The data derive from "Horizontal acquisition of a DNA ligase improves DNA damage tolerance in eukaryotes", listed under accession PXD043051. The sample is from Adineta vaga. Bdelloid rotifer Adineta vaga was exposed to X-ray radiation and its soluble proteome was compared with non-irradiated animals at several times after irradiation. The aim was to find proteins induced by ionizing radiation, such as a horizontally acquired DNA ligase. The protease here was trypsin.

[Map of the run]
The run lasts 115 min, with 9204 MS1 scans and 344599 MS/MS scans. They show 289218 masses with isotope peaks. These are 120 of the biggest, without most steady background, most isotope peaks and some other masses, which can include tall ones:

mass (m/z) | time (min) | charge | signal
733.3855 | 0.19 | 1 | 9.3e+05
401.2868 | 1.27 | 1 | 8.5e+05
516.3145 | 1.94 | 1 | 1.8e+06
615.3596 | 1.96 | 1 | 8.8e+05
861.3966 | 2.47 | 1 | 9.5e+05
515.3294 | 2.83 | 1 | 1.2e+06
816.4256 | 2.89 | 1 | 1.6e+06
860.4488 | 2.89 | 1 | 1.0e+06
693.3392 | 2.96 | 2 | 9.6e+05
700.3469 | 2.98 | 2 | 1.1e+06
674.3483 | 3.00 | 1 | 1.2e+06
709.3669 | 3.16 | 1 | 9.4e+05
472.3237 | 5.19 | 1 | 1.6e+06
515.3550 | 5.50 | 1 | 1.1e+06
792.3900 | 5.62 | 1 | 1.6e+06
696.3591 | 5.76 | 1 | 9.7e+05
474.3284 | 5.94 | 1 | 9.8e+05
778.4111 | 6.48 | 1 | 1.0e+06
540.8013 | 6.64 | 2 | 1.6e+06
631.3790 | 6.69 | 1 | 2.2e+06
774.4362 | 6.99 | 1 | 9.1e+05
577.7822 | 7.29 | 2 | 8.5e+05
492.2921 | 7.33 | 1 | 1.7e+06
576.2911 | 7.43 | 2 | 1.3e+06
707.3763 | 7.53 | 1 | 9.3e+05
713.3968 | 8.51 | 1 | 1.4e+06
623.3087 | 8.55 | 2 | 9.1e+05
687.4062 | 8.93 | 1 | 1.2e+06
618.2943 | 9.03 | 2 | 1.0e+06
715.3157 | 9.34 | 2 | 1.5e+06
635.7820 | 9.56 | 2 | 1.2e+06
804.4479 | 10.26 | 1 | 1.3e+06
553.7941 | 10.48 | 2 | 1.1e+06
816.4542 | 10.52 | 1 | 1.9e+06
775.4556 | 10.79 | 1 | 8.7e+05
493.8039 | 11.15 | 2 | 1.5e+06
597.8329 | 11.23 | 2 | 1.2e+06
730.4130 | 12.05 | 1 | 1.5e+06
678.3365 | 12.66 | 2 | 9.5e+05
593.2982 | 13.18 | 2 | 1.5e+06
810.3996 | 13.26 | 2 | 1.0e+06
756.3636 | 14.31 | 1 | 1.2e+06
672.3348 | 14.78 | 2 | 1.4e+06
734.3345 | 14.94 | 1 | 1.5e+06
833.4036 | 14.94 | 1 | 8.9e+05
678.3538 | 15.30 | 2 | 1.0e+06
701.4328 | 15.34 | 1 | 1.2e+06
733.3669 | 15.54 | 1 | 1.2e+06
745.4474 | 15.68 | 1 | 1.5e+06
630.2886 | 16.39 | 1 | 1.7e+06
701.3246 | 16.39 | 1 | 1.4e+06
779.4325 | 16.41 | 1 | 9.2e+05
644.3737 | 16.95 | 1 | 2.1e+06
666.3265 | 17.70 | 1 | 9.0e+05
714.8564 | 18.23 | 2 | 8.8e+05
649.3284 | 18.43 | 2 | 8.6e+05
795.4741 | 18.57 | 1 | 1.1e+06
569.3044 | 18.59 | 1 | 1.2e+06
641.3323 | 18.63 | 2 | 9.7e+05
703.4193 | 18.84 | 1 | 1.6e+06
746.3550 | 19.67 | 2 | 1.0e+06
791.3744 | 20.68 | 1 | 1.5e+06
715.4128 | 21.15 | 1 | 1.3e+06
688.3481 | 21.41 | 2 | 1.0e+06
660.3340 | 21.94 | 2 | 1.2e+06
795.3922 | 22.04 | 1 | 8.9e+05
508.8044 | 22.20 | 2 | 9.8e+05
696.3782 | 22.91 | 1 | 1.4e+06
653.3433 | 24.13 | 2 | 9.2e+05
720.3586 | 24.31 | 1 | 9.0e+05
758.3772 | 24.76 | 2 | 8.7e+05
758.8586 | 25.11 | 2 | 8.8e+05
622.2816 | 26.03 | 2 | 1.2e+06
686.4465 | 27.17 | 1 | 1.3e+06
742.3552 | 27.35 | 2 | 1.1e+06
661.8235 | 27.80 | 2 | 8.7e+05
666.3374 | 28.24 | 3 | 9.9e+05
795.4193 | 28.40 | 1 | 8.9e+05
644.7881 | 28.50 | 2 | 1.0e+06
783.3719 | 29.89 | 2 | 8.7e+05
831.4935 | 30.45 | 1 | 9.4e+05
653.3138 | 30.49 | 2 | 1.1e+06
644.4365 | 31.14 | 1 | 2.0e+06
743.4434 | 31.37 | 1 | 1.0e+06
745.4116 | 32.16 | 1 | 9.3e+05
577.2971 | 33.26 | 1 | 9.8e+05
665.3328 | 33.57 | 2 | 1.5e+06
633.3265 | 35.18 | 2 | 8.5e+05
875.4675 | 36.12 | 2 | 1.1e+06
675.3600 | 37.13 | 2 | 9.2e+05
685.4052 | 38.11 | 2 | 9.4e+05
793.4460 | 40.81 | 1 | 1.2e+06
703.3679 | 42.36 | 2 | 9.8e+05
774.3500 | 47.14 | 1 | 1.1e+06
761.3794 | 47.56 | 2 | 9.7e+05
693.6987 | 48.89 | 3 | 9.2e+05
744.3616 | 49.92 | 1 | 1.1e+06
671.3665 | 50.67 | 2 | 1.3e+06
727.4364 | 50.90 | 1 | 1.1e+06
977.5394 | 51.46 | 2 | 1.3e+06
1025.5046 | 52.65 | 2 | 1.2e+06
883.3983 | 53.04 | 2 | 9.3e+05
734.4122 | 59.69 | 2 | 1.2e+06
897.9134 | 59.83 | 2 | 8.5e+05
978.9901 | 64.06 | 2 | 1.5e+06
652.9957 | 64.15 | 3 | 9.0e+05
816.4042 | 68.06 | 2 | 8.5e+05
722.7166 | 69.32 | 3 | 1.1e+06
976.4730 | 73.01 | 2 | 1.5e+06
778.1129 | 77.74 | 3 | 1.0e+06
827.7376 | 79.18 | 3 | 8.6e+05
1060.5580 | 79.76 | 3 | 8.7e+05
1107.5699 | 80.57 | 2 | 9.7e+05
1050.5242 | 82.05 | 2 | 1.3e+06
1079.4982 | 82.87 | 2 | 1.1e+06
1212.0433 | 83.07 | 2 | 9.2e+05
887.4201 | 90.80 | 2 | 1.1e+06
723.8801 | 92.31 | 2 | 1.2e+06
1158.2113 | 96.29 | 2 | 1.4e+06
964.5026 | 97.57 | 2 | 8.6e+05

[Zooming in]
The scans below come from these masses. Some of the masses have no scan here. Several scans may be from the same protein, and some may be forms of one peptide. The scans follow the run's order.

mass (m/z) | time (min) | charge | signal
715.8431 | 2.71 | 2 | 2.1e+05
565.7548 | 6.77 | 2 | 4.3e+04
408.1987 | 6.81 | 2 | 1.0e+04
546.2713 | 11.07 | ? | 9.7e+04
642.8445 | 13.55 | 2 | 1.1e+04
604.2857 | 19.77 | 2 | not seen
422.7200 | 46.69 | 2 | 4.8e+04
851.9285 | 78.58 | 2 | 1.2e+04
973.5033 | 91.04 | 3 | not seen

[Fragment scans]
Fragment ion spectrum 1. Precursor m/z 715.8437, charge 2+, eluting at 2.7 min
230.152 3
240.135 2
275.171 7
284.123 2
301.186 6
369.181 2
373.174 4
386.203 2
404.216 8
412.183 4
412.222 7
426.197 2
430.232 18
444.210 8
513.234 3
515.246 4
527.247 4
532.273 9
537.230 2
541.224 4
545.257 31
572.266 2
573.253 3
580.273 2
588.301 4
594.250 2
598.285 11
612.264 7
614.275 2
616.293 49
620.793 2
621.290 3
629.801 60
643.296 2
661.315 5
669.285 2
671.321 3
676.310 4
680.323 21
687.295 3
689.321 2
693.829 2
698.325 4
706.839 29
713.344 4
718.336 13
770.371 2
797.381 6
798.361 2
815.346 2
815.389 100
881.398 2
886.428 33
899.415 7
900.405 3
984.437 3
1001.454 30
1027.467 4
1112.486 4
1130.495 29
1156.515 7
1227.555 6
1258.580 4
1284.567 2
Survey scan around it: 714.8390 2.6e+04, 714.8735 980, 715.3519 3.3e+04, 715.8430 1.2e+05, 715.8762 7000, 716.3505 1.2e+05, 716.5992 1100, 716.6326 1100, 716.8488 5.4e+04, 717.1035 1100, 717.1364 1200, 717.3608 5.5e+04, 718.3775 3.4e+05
Proposed peptides:
1. ATKEDAPGEQEAGK - 99%
Protein: 40S ribosomal protein S25 (EDS130_LOCUS16887, A0A814JM02, Adineta ricciae)
Peaks accounted for: 230.152 is int(TK), 275.171 is y3, 284.123 is int(DAP), 301.186 is b3, 373.174 is int(KED), 386.203 is y4-H2O, 404.216 is y4, 412.183 is int(PGEQ), 412.222 is b4-H2O, 430.232 is b4, 444.210 is int(KEDA), 515.246 is y5-NH3, 527.247 is b5-H2O, 532.273 is y5, 541.224 is int(PGEQE), 545.257 is b5, 588.301 is a6, 598.285 is b6-H2O, 612.264 is int(PGEQEA), 614.275 is b12 2+, 616.293 is b6, 620.793 is y12-H2O 2+, 621.290 is y12-NH3 2+, 629.801 is y12 2+, 643.296 is y6-H2O, 661.315 is y6, 671.321 is y13-H2O 2+, 680.323 is y13 2+, 706.839 is prec-H2O 2+, 713.344 is b7, 718.336 is y7, 770.371 is b8, 797.381 is y8-H2O, 798.361 is y8-NH3, 815.389 is y8, 881.398 is b9-H2O, 886.428 is y9, 899.415 is b9, 984.437 is y10-NH3, 1001.454 is y10, 1027.467 is b10, 1112.486 is y11-H2O, 1130.495 is y11, 1156.515 is b11, 1227.555 is b12, 1258.580 is y12, 1284.567 is b13

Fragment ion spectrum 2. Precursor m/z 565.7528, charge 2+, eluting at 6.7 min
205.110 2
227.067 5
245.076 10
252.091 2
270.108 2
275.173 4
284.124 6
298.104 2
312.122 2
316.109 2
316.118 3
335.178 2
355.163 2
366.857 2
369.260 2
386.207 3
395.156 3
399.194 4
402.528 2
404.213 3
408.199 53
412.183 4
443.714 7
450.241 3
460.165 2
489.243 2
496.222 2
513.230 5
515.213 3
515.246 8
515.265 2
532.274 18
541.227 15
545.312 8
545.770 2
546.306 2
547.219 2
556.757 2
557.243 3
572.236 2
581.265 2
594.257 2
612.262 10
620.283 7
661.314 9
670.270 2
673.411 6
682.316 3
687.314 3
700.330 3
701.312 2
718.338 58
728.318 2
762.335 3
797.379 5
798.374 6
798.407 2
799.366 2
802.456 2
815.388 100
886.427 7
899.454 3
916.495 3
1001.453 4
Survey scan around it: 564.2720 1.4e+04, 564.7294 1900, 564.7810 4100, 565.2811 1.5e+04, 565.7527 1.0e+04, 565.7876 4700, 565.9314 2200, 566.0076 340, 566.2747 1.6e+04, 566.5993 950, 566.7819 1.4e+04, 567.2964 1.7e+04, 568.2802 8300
Relative to scan 1, this peptide measures about 300.18 Da lighter. Shared peaks include scan 1's y3, y4, y5, y6, y7, y8, y9 and y10. Moved by the same mass: scan 1's b5 to 245.076 (b2 here), b6 to 316.118 (b3 here).
Proposed peptides:
1. EDAPGEQEAGK - 50%
2. EDAPGEQDAAK - 45%
The evidence is split between these peptides.
Protein: 40S ribosomal protein S25 (EDS130_LOCUS16887, A0A814JM02, Adineta ricciae), if the peptide is right
Peaks accounted for (first sequence): 227.067 is b2-H2O, 245.076 is b2, 275.173 is y3, 284.124 is int(DAP), 298.104 is b3-H2O, 316.118 is b3, 355.163 is int(APGE), 386.207 is y4-H2O, 395.156 is b4-H2O, 399.194 is y8-H2O 2+, 404.213 is y4, 408.199 is y8 2+, 412.183 is int(PGEQ), 443.714 is y9 2+, 515.246 is y5-NH3, 532.274 is y5, 541.227 is int(PGEQE), 557.243 is prec-NH3 2+, 612.262 is int(PGEQEA), 661.314 is y6, 700.330 is y7-H2O, 701.312 is y7-NH3, 718.338 is y7, 797.379 is y8-H2O, 798.374 is y8-NH3, 815.388 is y8, 886.427 is y9, 1001.453 is y10

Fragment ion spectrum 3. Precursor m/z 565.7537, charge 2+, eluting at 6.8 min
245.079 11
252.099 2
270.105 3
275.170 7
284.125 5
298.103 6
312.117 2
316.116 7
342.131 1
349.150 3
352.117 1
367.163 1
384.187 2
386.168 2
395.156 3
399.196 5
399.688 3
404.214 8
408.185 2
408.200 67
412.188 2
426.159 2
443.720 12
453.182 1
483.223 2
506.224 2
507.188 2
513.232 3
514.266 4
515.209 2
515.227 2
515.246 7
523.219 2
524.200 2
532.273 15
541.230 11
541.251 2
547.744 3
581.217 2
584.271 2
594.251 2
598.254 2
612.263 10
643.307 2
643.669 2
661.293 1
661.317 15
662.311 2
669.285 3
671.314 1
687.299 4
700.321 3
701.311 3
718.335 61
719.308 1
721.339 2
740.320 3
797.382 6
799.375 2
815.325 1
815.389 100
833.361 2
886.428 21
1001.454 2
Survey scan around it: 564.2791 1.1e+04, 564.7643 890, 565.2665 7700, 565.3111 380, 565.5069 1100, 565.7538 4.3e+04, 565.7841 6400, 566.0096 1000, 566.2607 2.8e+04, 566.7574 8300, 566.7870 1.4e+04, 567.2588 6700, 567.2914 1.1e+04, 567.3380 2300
Proposed peptides:
1. EDAPGEQDAAK - 60%
2. EDAPGEQEAGK - 30%
The evidence is split between these peptides.
Peaks accounted for (first sequence): 245.079 is b2, 284.125 is int(DAP), 298.103 is b3-H2O, 316.116 is b3, 386.168 is int(QDAA), 395.156 is b4-H2O, 399.196 is y8-H2O 2+, 399.688 is y8-NH3 2+, 404.214 is y4, 408.200 is y8 2+, 443.720 is y9 2+, 514.266 is y5-H2O, 515.246 is y5-NH3, 532.273 is y5, 581.217 is b6-H2O, 643.307 is y6-H2O, 661.317 is y6, 700.321 is y7-H2O, 701.311 is y7-NH3, 718.335 is y7, 797.382 is y8-H2O, 815.389 is y8, 886.428 is y9, 1001.454 is y10

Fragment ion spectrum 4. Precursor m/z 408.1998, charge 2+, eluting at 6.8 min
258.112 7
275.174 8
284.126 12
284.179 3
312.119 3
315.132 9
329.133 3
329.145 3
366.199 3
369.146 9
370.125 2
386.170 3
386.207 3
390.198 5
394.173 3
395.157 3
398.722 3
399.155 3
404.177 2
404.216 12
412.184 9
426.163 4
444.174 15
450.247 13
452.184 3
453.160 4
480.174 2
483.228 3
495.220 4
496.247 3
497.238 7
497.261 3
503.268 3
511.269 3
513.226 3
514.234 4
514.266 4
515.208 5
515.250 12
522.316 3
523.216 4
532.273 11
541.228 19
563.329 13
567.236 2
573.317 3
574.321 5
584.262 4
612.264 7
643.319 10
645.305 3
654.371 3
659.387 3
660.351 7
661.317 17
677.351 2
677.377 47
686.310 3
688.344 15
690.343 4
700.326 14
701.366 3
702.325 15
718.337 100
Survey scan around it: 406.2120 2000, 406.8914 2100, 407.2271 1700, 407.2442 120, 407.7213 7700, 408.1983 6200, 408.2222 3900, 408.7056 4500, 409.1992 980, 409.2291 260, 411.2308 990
Compared with scan 1, this peptide measures about 615.29 Da lighter. The peaks in common include that scan's y3, y4, y5, y6 and y7. Shifted by that mass: that scan's b9 to 284.126 (b3 here), b10 to 412.184 (b4 here), b11 to 541.228 (b5 here), b12 to 612.264 (b6 here).
Proposed peptides:
1. PGEQEAGK - 99%
Protein: 40S ribosomal protein S25 (EDS130_LOCUS16887, A0A814JM02, Adineta ricciae)
Peaks accounted for: 258.112 is int(EQ), 275.174 is y3, 284.126 is b3, 315.132 is int(GEQ), 329.145 is int(QEA), 386.170 is int(QEAG), 386.207 is y4-H2O, 394.173 is b4-H2O, 395.157 is b4-NH3, 404.216 is y4, 412.184 is b4, 444.174 is int(GEQE), 514.266 is y5-H2O, 515.250 is y5-NH3, 523.216 is b5-H2O, 532.273 is y5, 541.228 is b5, 612.264 is b6, 661.317 is y6, 700.326 is y7-H2O, 718.337 is y7

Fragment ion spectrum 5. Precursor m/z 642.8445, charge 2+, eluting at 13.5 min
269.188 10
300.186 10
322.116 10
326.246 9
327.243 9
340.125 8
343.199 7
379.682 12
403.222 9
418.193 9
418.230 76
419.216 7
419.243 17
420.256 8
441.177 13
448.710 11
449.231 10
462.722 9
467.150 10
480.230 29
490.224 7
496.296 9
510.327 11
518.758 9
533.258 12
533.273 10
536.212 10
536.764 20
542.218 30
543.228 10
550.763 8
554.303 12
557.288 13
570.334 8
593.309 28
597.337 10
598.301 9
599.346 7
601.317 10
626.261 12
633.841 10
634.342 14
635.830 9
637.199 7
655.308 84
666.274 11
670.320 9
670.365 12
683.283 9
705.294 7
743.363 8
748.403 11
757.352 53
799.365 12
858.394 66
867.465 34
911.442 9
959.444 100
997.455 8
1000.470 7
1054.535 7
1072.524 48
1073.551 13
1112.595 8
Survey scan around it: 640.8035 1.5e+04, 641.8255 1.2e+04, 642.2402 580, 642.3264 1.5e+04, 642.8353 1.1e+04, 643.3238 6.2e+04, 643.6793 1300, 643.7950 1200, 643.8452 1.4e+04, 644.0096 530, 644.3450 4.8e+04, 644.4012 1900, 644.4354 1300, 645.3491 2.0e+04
Proposed peptides:
1. VIITTSHDPSSK - 99%
Protein: Brix domain-containing protein (XAT740_LOCUS9264, A0A814B7A5, Adineta ricciae)
Peaks accounted for: 322.116 is int(SHD-H2O), 326.246 is b3, 340.125 is int(SHD), 403.222 is int(ITTS), 418.230 is y4, 441.177 is int(TSHD), 480.230 is y9 2+, 510.327 is b5-H2O, 533.258 is y5, 536.764 is y10 2+, 593.309 is y11 2+, 633.841 is prec-H2O 2+, 634.342 is prec-NH3 2+, 670.320 is y6, 757.352 is y7, 858.394 is y8, 867.465 is b8, 959.444 is y9, 1054.535 is y10-H2O, 1072.524 is y10

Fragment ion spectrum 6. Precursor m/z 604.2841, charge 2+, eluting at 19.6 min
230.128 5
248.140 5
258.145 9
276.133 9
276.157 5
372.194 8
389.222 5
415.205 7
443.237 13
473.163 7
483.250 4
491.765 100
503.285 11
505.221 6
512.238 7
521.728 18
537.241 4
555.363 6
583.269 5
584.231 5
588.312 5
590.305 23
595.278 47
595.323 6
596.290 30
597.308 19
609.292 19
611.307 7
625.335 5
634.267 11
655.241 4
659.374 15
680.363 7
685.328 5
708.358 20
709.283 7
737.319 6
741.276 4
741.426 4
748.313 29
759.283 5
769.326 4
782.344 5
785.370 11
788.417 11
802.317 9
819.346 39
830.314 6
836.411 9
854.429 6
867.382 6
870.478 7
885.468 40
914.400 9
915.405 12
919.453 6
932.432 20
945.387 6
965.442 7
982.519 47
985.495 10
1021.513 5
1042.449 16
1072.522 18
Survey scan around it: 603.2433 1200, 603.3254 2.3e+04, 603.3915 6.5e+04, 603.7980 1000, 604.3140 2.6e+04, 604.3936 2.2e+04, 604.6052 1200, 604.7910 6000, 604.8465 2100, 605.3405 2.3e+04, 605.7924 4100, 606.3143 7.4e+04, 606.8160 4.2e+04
Proposed peptides:
1. QFLANENDKE - 98%
Protein: Brix domain-containing protein (XAT740_LOCUS9264, A0A814B7A5, Adineta ricciae)
Peaks accounted for: 248.140 is a2, 258.145 is y2-H2O, 276.133 is b2, 276.157 is y2, 372.194 is b3-NH3, 389.222 is b3, 443.237 is b4-NH3, 473.163 is int(NEND), 505.221 is y4, 595.278 is prec-H2O 2+, 634.267 is y5, 685.328 is b6-H2O, 748.313 is y6, 802.317 is y7-NH3, 819.346 is y7, 914.400 is b8-H2O, 915.405 is y8-NH3, 932.432 is y8

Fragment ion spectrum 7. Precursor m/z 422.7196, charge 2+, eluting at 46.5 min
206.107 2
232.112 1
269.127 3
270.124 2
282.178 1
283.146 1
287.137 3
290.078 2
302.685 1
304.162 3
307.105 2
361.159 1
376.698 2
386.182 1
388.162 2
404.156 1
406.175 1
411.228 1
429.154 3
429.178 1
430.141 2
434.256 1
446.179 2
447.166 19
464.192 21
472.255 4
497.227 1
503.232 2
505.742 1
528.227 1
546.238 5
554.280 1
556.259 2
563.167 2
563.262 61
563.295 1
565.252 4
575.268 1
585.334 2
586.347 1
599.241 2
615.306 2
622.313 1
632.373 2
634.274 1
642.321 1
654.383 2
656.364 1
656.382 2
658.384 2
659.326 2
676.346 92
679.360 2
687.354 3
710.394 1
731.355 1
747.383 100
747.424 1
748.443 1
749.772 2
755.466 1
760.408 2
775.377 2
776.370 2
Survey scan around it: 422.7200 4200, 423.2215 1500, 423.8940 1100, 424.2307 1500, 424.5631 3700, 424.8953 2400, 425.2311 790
Proposed peptides:
1. PAIVC[Carbamidomethyl]ER - 99%
Protein: 40S ribosomal protein S25 (EDS130_LOCUS16887, A0A814JM02, Adineta ricciae)
Peaks accounted for: 287.137 is y2-NH3, 304.162 is y2, 446.179 is y3-H2O, 447.166 is y3-NH3, 464.192 is y3, 546.238 is y4-NH3, 563.262 is y4, 659.326 is y5-NH3, 676.346 is y5, 747.383 is y6

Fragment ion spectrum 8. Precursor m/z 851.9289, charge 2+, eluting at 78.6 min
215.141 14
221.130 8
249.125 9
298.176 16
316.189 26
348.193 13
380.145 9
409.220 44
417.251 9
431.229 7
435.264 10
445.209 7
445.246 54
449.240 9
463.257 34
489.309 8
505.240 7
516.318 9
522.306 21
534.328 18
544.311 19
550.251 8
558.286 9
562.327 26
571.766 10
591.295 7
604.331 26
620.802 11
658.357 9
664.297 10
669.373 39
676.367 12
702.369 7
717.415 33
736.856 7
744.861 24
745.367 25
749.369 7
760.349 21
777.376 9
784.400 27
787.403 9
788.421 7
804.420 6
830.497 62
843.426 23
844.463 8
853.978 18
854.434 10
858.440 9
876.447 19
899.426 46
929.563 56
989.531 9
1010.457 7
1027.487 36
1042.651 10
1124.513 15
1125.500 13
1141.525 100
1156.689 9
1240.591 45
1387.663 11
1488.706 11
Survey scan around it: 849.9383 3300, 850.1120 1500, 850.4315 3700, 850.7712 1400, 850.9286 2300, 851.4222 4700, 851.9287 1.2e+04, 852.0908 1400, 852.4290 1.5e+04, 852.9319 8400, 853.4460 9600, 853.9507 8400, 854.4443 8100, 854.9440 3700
Proposed peptides:
1. TITFVNQDDFISFR - 99%
Protein: Brix domain-containing protein (XAT740_LOCUS9264, A0A814B7A5, Adineta ricciae)
Peaks accounted for: 215.141 is b2, 221.130 is int(TF-CO), 249.125 is int(TF), 298.176 is b3-H2O, 316.189 is b3, 348.193 is int(TFV), 409.220 is y3, 435.264 is a4, 445.246 is b4-H2O, 463.257 is b4, 505.240 is y8-H2O 2+, 522.306 is y4, 534.328 is a5, 544.311 is b5-H2O, 562.327 is b5, 620.802 is y10 2+, 658.357 is b6-H2O, 669.373 is y5, 676.367 is b6, 744.861 is y12 2+, 745.367 is y12 2+ isotope, 784.400 is y6, 787.403 is b7-NH3, 804.420 is b7, 899.426 is y7, 1010.457 is y8-NH3, 1027.487 is y8, 1124.513 is y9-NH3, 1141.525 is y9, 1240.591 is y10, 1387.663 is y11, 1488.706 is y12

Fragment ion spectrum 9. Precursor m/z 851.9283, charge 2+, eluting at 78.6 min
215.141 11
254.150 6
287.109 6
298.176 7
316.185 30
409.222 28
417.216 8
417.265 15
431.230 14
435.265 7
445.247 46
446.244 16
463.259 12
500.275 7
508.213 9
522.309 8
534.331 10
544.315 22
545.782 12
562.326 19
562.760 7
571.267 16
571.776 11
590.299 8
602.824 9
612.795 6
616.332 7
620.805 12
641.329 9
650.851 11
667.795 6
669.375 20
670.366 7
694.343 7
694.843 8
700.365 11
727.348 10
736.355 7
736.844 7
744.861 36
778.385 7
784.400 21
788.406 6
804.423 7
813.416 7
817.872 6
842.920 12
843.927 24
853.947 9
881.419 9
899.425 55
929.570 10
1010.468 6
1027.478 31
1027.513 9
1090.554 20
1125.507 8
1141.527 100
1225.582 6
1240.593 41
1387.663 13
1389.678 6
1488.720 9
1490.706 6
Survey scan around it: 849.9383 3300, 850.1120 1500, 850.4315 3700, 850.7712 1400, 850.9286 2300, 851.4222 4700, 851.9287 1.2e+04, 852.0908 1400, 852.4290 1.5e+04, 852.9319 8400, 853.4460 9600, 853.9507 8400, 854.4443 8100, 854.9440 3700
Same precursor as scan 8 and at about the same time. Recurring here: that scan's y7, y8, y9, y10, y10 2+, y11, y12 and y12 2+.
Proposed peptides:
1. TITFVNQDDFISFR - 99%
Protein: Brix domain-containing protein (XAT740_LOCUS9264, A0A814B7A5, Adineta ricciae)
Peaks accounted for: 215.141 is b2, 298.176 is b3-H2O, 316.185 is b3, 409.222 is y3, 445.247 is b4-H2O, 463.259 is b4, 522.309 is y4, 534.331 is a5, 544.315 is b5-H2O, 562.326 is b5, 562.760 is y9-NH3 2+, 571.267 is y9 2+, 620.805 is y10 2+, 669.375 is y5, 694.343 is y11 2+, 694.843 is y11 2+ isotope, 736.355 is y12-NH3 2+, 744.861 is y12 2+, 784.400 is y6, 804.423 is b7, 842.920 is prec-H2O 2+, 881.419 is y7-H2O, 899.425 is y7, 1010.468 is y8-NH3, 1027.478 is y8, 1141.527 is y9, 1240.593 is y10, 1387.663 is y11, 1488.720 is y12

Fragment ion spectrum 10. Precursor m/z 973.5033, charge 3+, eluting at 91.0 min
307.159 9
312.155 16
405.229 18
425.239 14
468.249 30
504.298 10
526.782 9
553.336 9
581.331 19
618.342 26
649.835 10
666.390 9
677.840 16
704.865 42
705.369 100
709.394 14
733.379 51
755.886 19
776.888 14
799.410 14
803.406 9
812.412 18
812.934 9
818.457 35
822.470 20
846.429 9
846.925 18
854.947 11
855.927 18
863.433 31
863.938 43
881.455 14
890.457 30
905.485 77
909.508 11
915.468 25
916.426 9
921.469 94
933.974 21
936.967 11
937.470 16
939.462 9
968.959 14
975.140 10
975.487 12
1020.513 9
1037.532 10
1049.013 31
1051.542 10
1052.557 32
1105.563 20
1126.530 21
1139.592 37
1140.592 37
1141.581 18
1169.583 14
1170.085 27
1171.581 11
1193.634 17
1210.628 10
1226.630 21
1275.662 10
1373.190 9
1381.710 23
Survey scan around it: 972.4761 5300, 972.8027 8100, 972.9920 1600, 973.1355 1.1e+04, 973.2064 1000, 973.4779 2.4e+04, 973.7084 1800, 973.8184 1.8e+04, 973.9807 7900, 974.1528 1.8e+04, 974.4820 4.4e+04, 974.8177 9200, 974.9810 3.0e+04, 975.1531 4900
Proposed peptides:
1. GVPDVIQISHFPYGPTASFSLSNVVMR - 99%
Protein: Brix domain-containing protein (XAT740_LOCUS9264, A0A814B7A5, Adineta ricciae)
Peaks accounted for: 312.155 is int(VPD), 405.229 is y3, 425.239 is int(PDVI), 468.249 is b5, 504.298 is y4, 526.782 is y9 2+, 553.336 is a6, 581.331 is b6, 618.342 is y5, 704.865 is y13 2+, 705.369 is y6, 709.394 is b7, 733.379 is y14 2+, 755.886 is b14 2+, 818.457 is y7, 822.470 is b8, 846.429 is b16-NH3 2+, 854.947 is b16 2+, 863.433 is y16 2+, 863.938 is y16 2+ isotope, 881.455 is b17-H2O 2+, 890.457 is b17 2+, 905.485 is y8, 909.508 is b9, 921.469 is y25 3+, 933.974 is b18 2+, 936.967 is y17 2+, 937.470 is y17 2+ isotope, 1049.013 is y19 2+, 1052.557 is y9, 1105.563 is y20 2+, 1139.592 is y10, 1140.592 is y10 isotope, 1169.583 is y21 2+, 1170.085 is y21 2+ isotope, 1193.634 is b11, 1210.628 is y11, 1275.662 is y23 2+, 1373.190 is y25-NH3 2+, 1381.710 is y25 2+

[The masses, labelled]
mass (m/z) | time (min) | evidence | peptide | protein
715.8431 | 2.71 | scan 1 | ATKEDAPGEQEAGK | 40S ribosomal protein S25 (A0A814JM02)
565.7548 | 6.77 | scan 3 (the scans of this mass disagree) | EDAPGEQDAAK (uncertain) | -
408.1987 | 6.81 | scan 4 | PGEQEAGK | 40S ribosomal protein S25 (A0A814JM02)
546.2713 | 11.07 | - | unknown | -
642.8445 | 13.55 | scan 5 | VIITTSHDPSSK | Brix domain-containing protein (A0A814B7A5)
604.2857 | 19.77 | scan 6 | QFLANENDKE | Brix domain-containing protein (A0A814B7A5)
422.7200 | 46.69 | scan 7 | PAIVC[Carbamidomethyl]ER | 40S ribosomal protein S25 (A0A814JM02)
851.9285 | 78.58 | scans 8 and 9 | TITFVNQDDFISFR | Brix domain-containing protein (A0A814B7A5)
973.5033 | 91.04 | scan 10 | GVPDVIQISHFPYGPTASFSLSNVVMR | Brix domain-containing protein (A0A814B7A5)

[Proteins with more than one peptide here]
- Scans 1, 4 and 7: 3 peptides of 40S ribosomal protein S25 (EDS130_LOCUS16887, A0A814JM02, Adineta ricciae). These scans cover residues 65-71 and 107-120 of its 154 residues. Scan 2 may belong here too.
- Scans 5, 6, 8, 9 and 10: 4 peptides of Brix domain-containing protein (XAT740_LOCUS9264, A0A814B7A5, Adineta ricciae). These scans cover residues 85-96, 144-170, 217-230 and 285-294 of its 294 residues.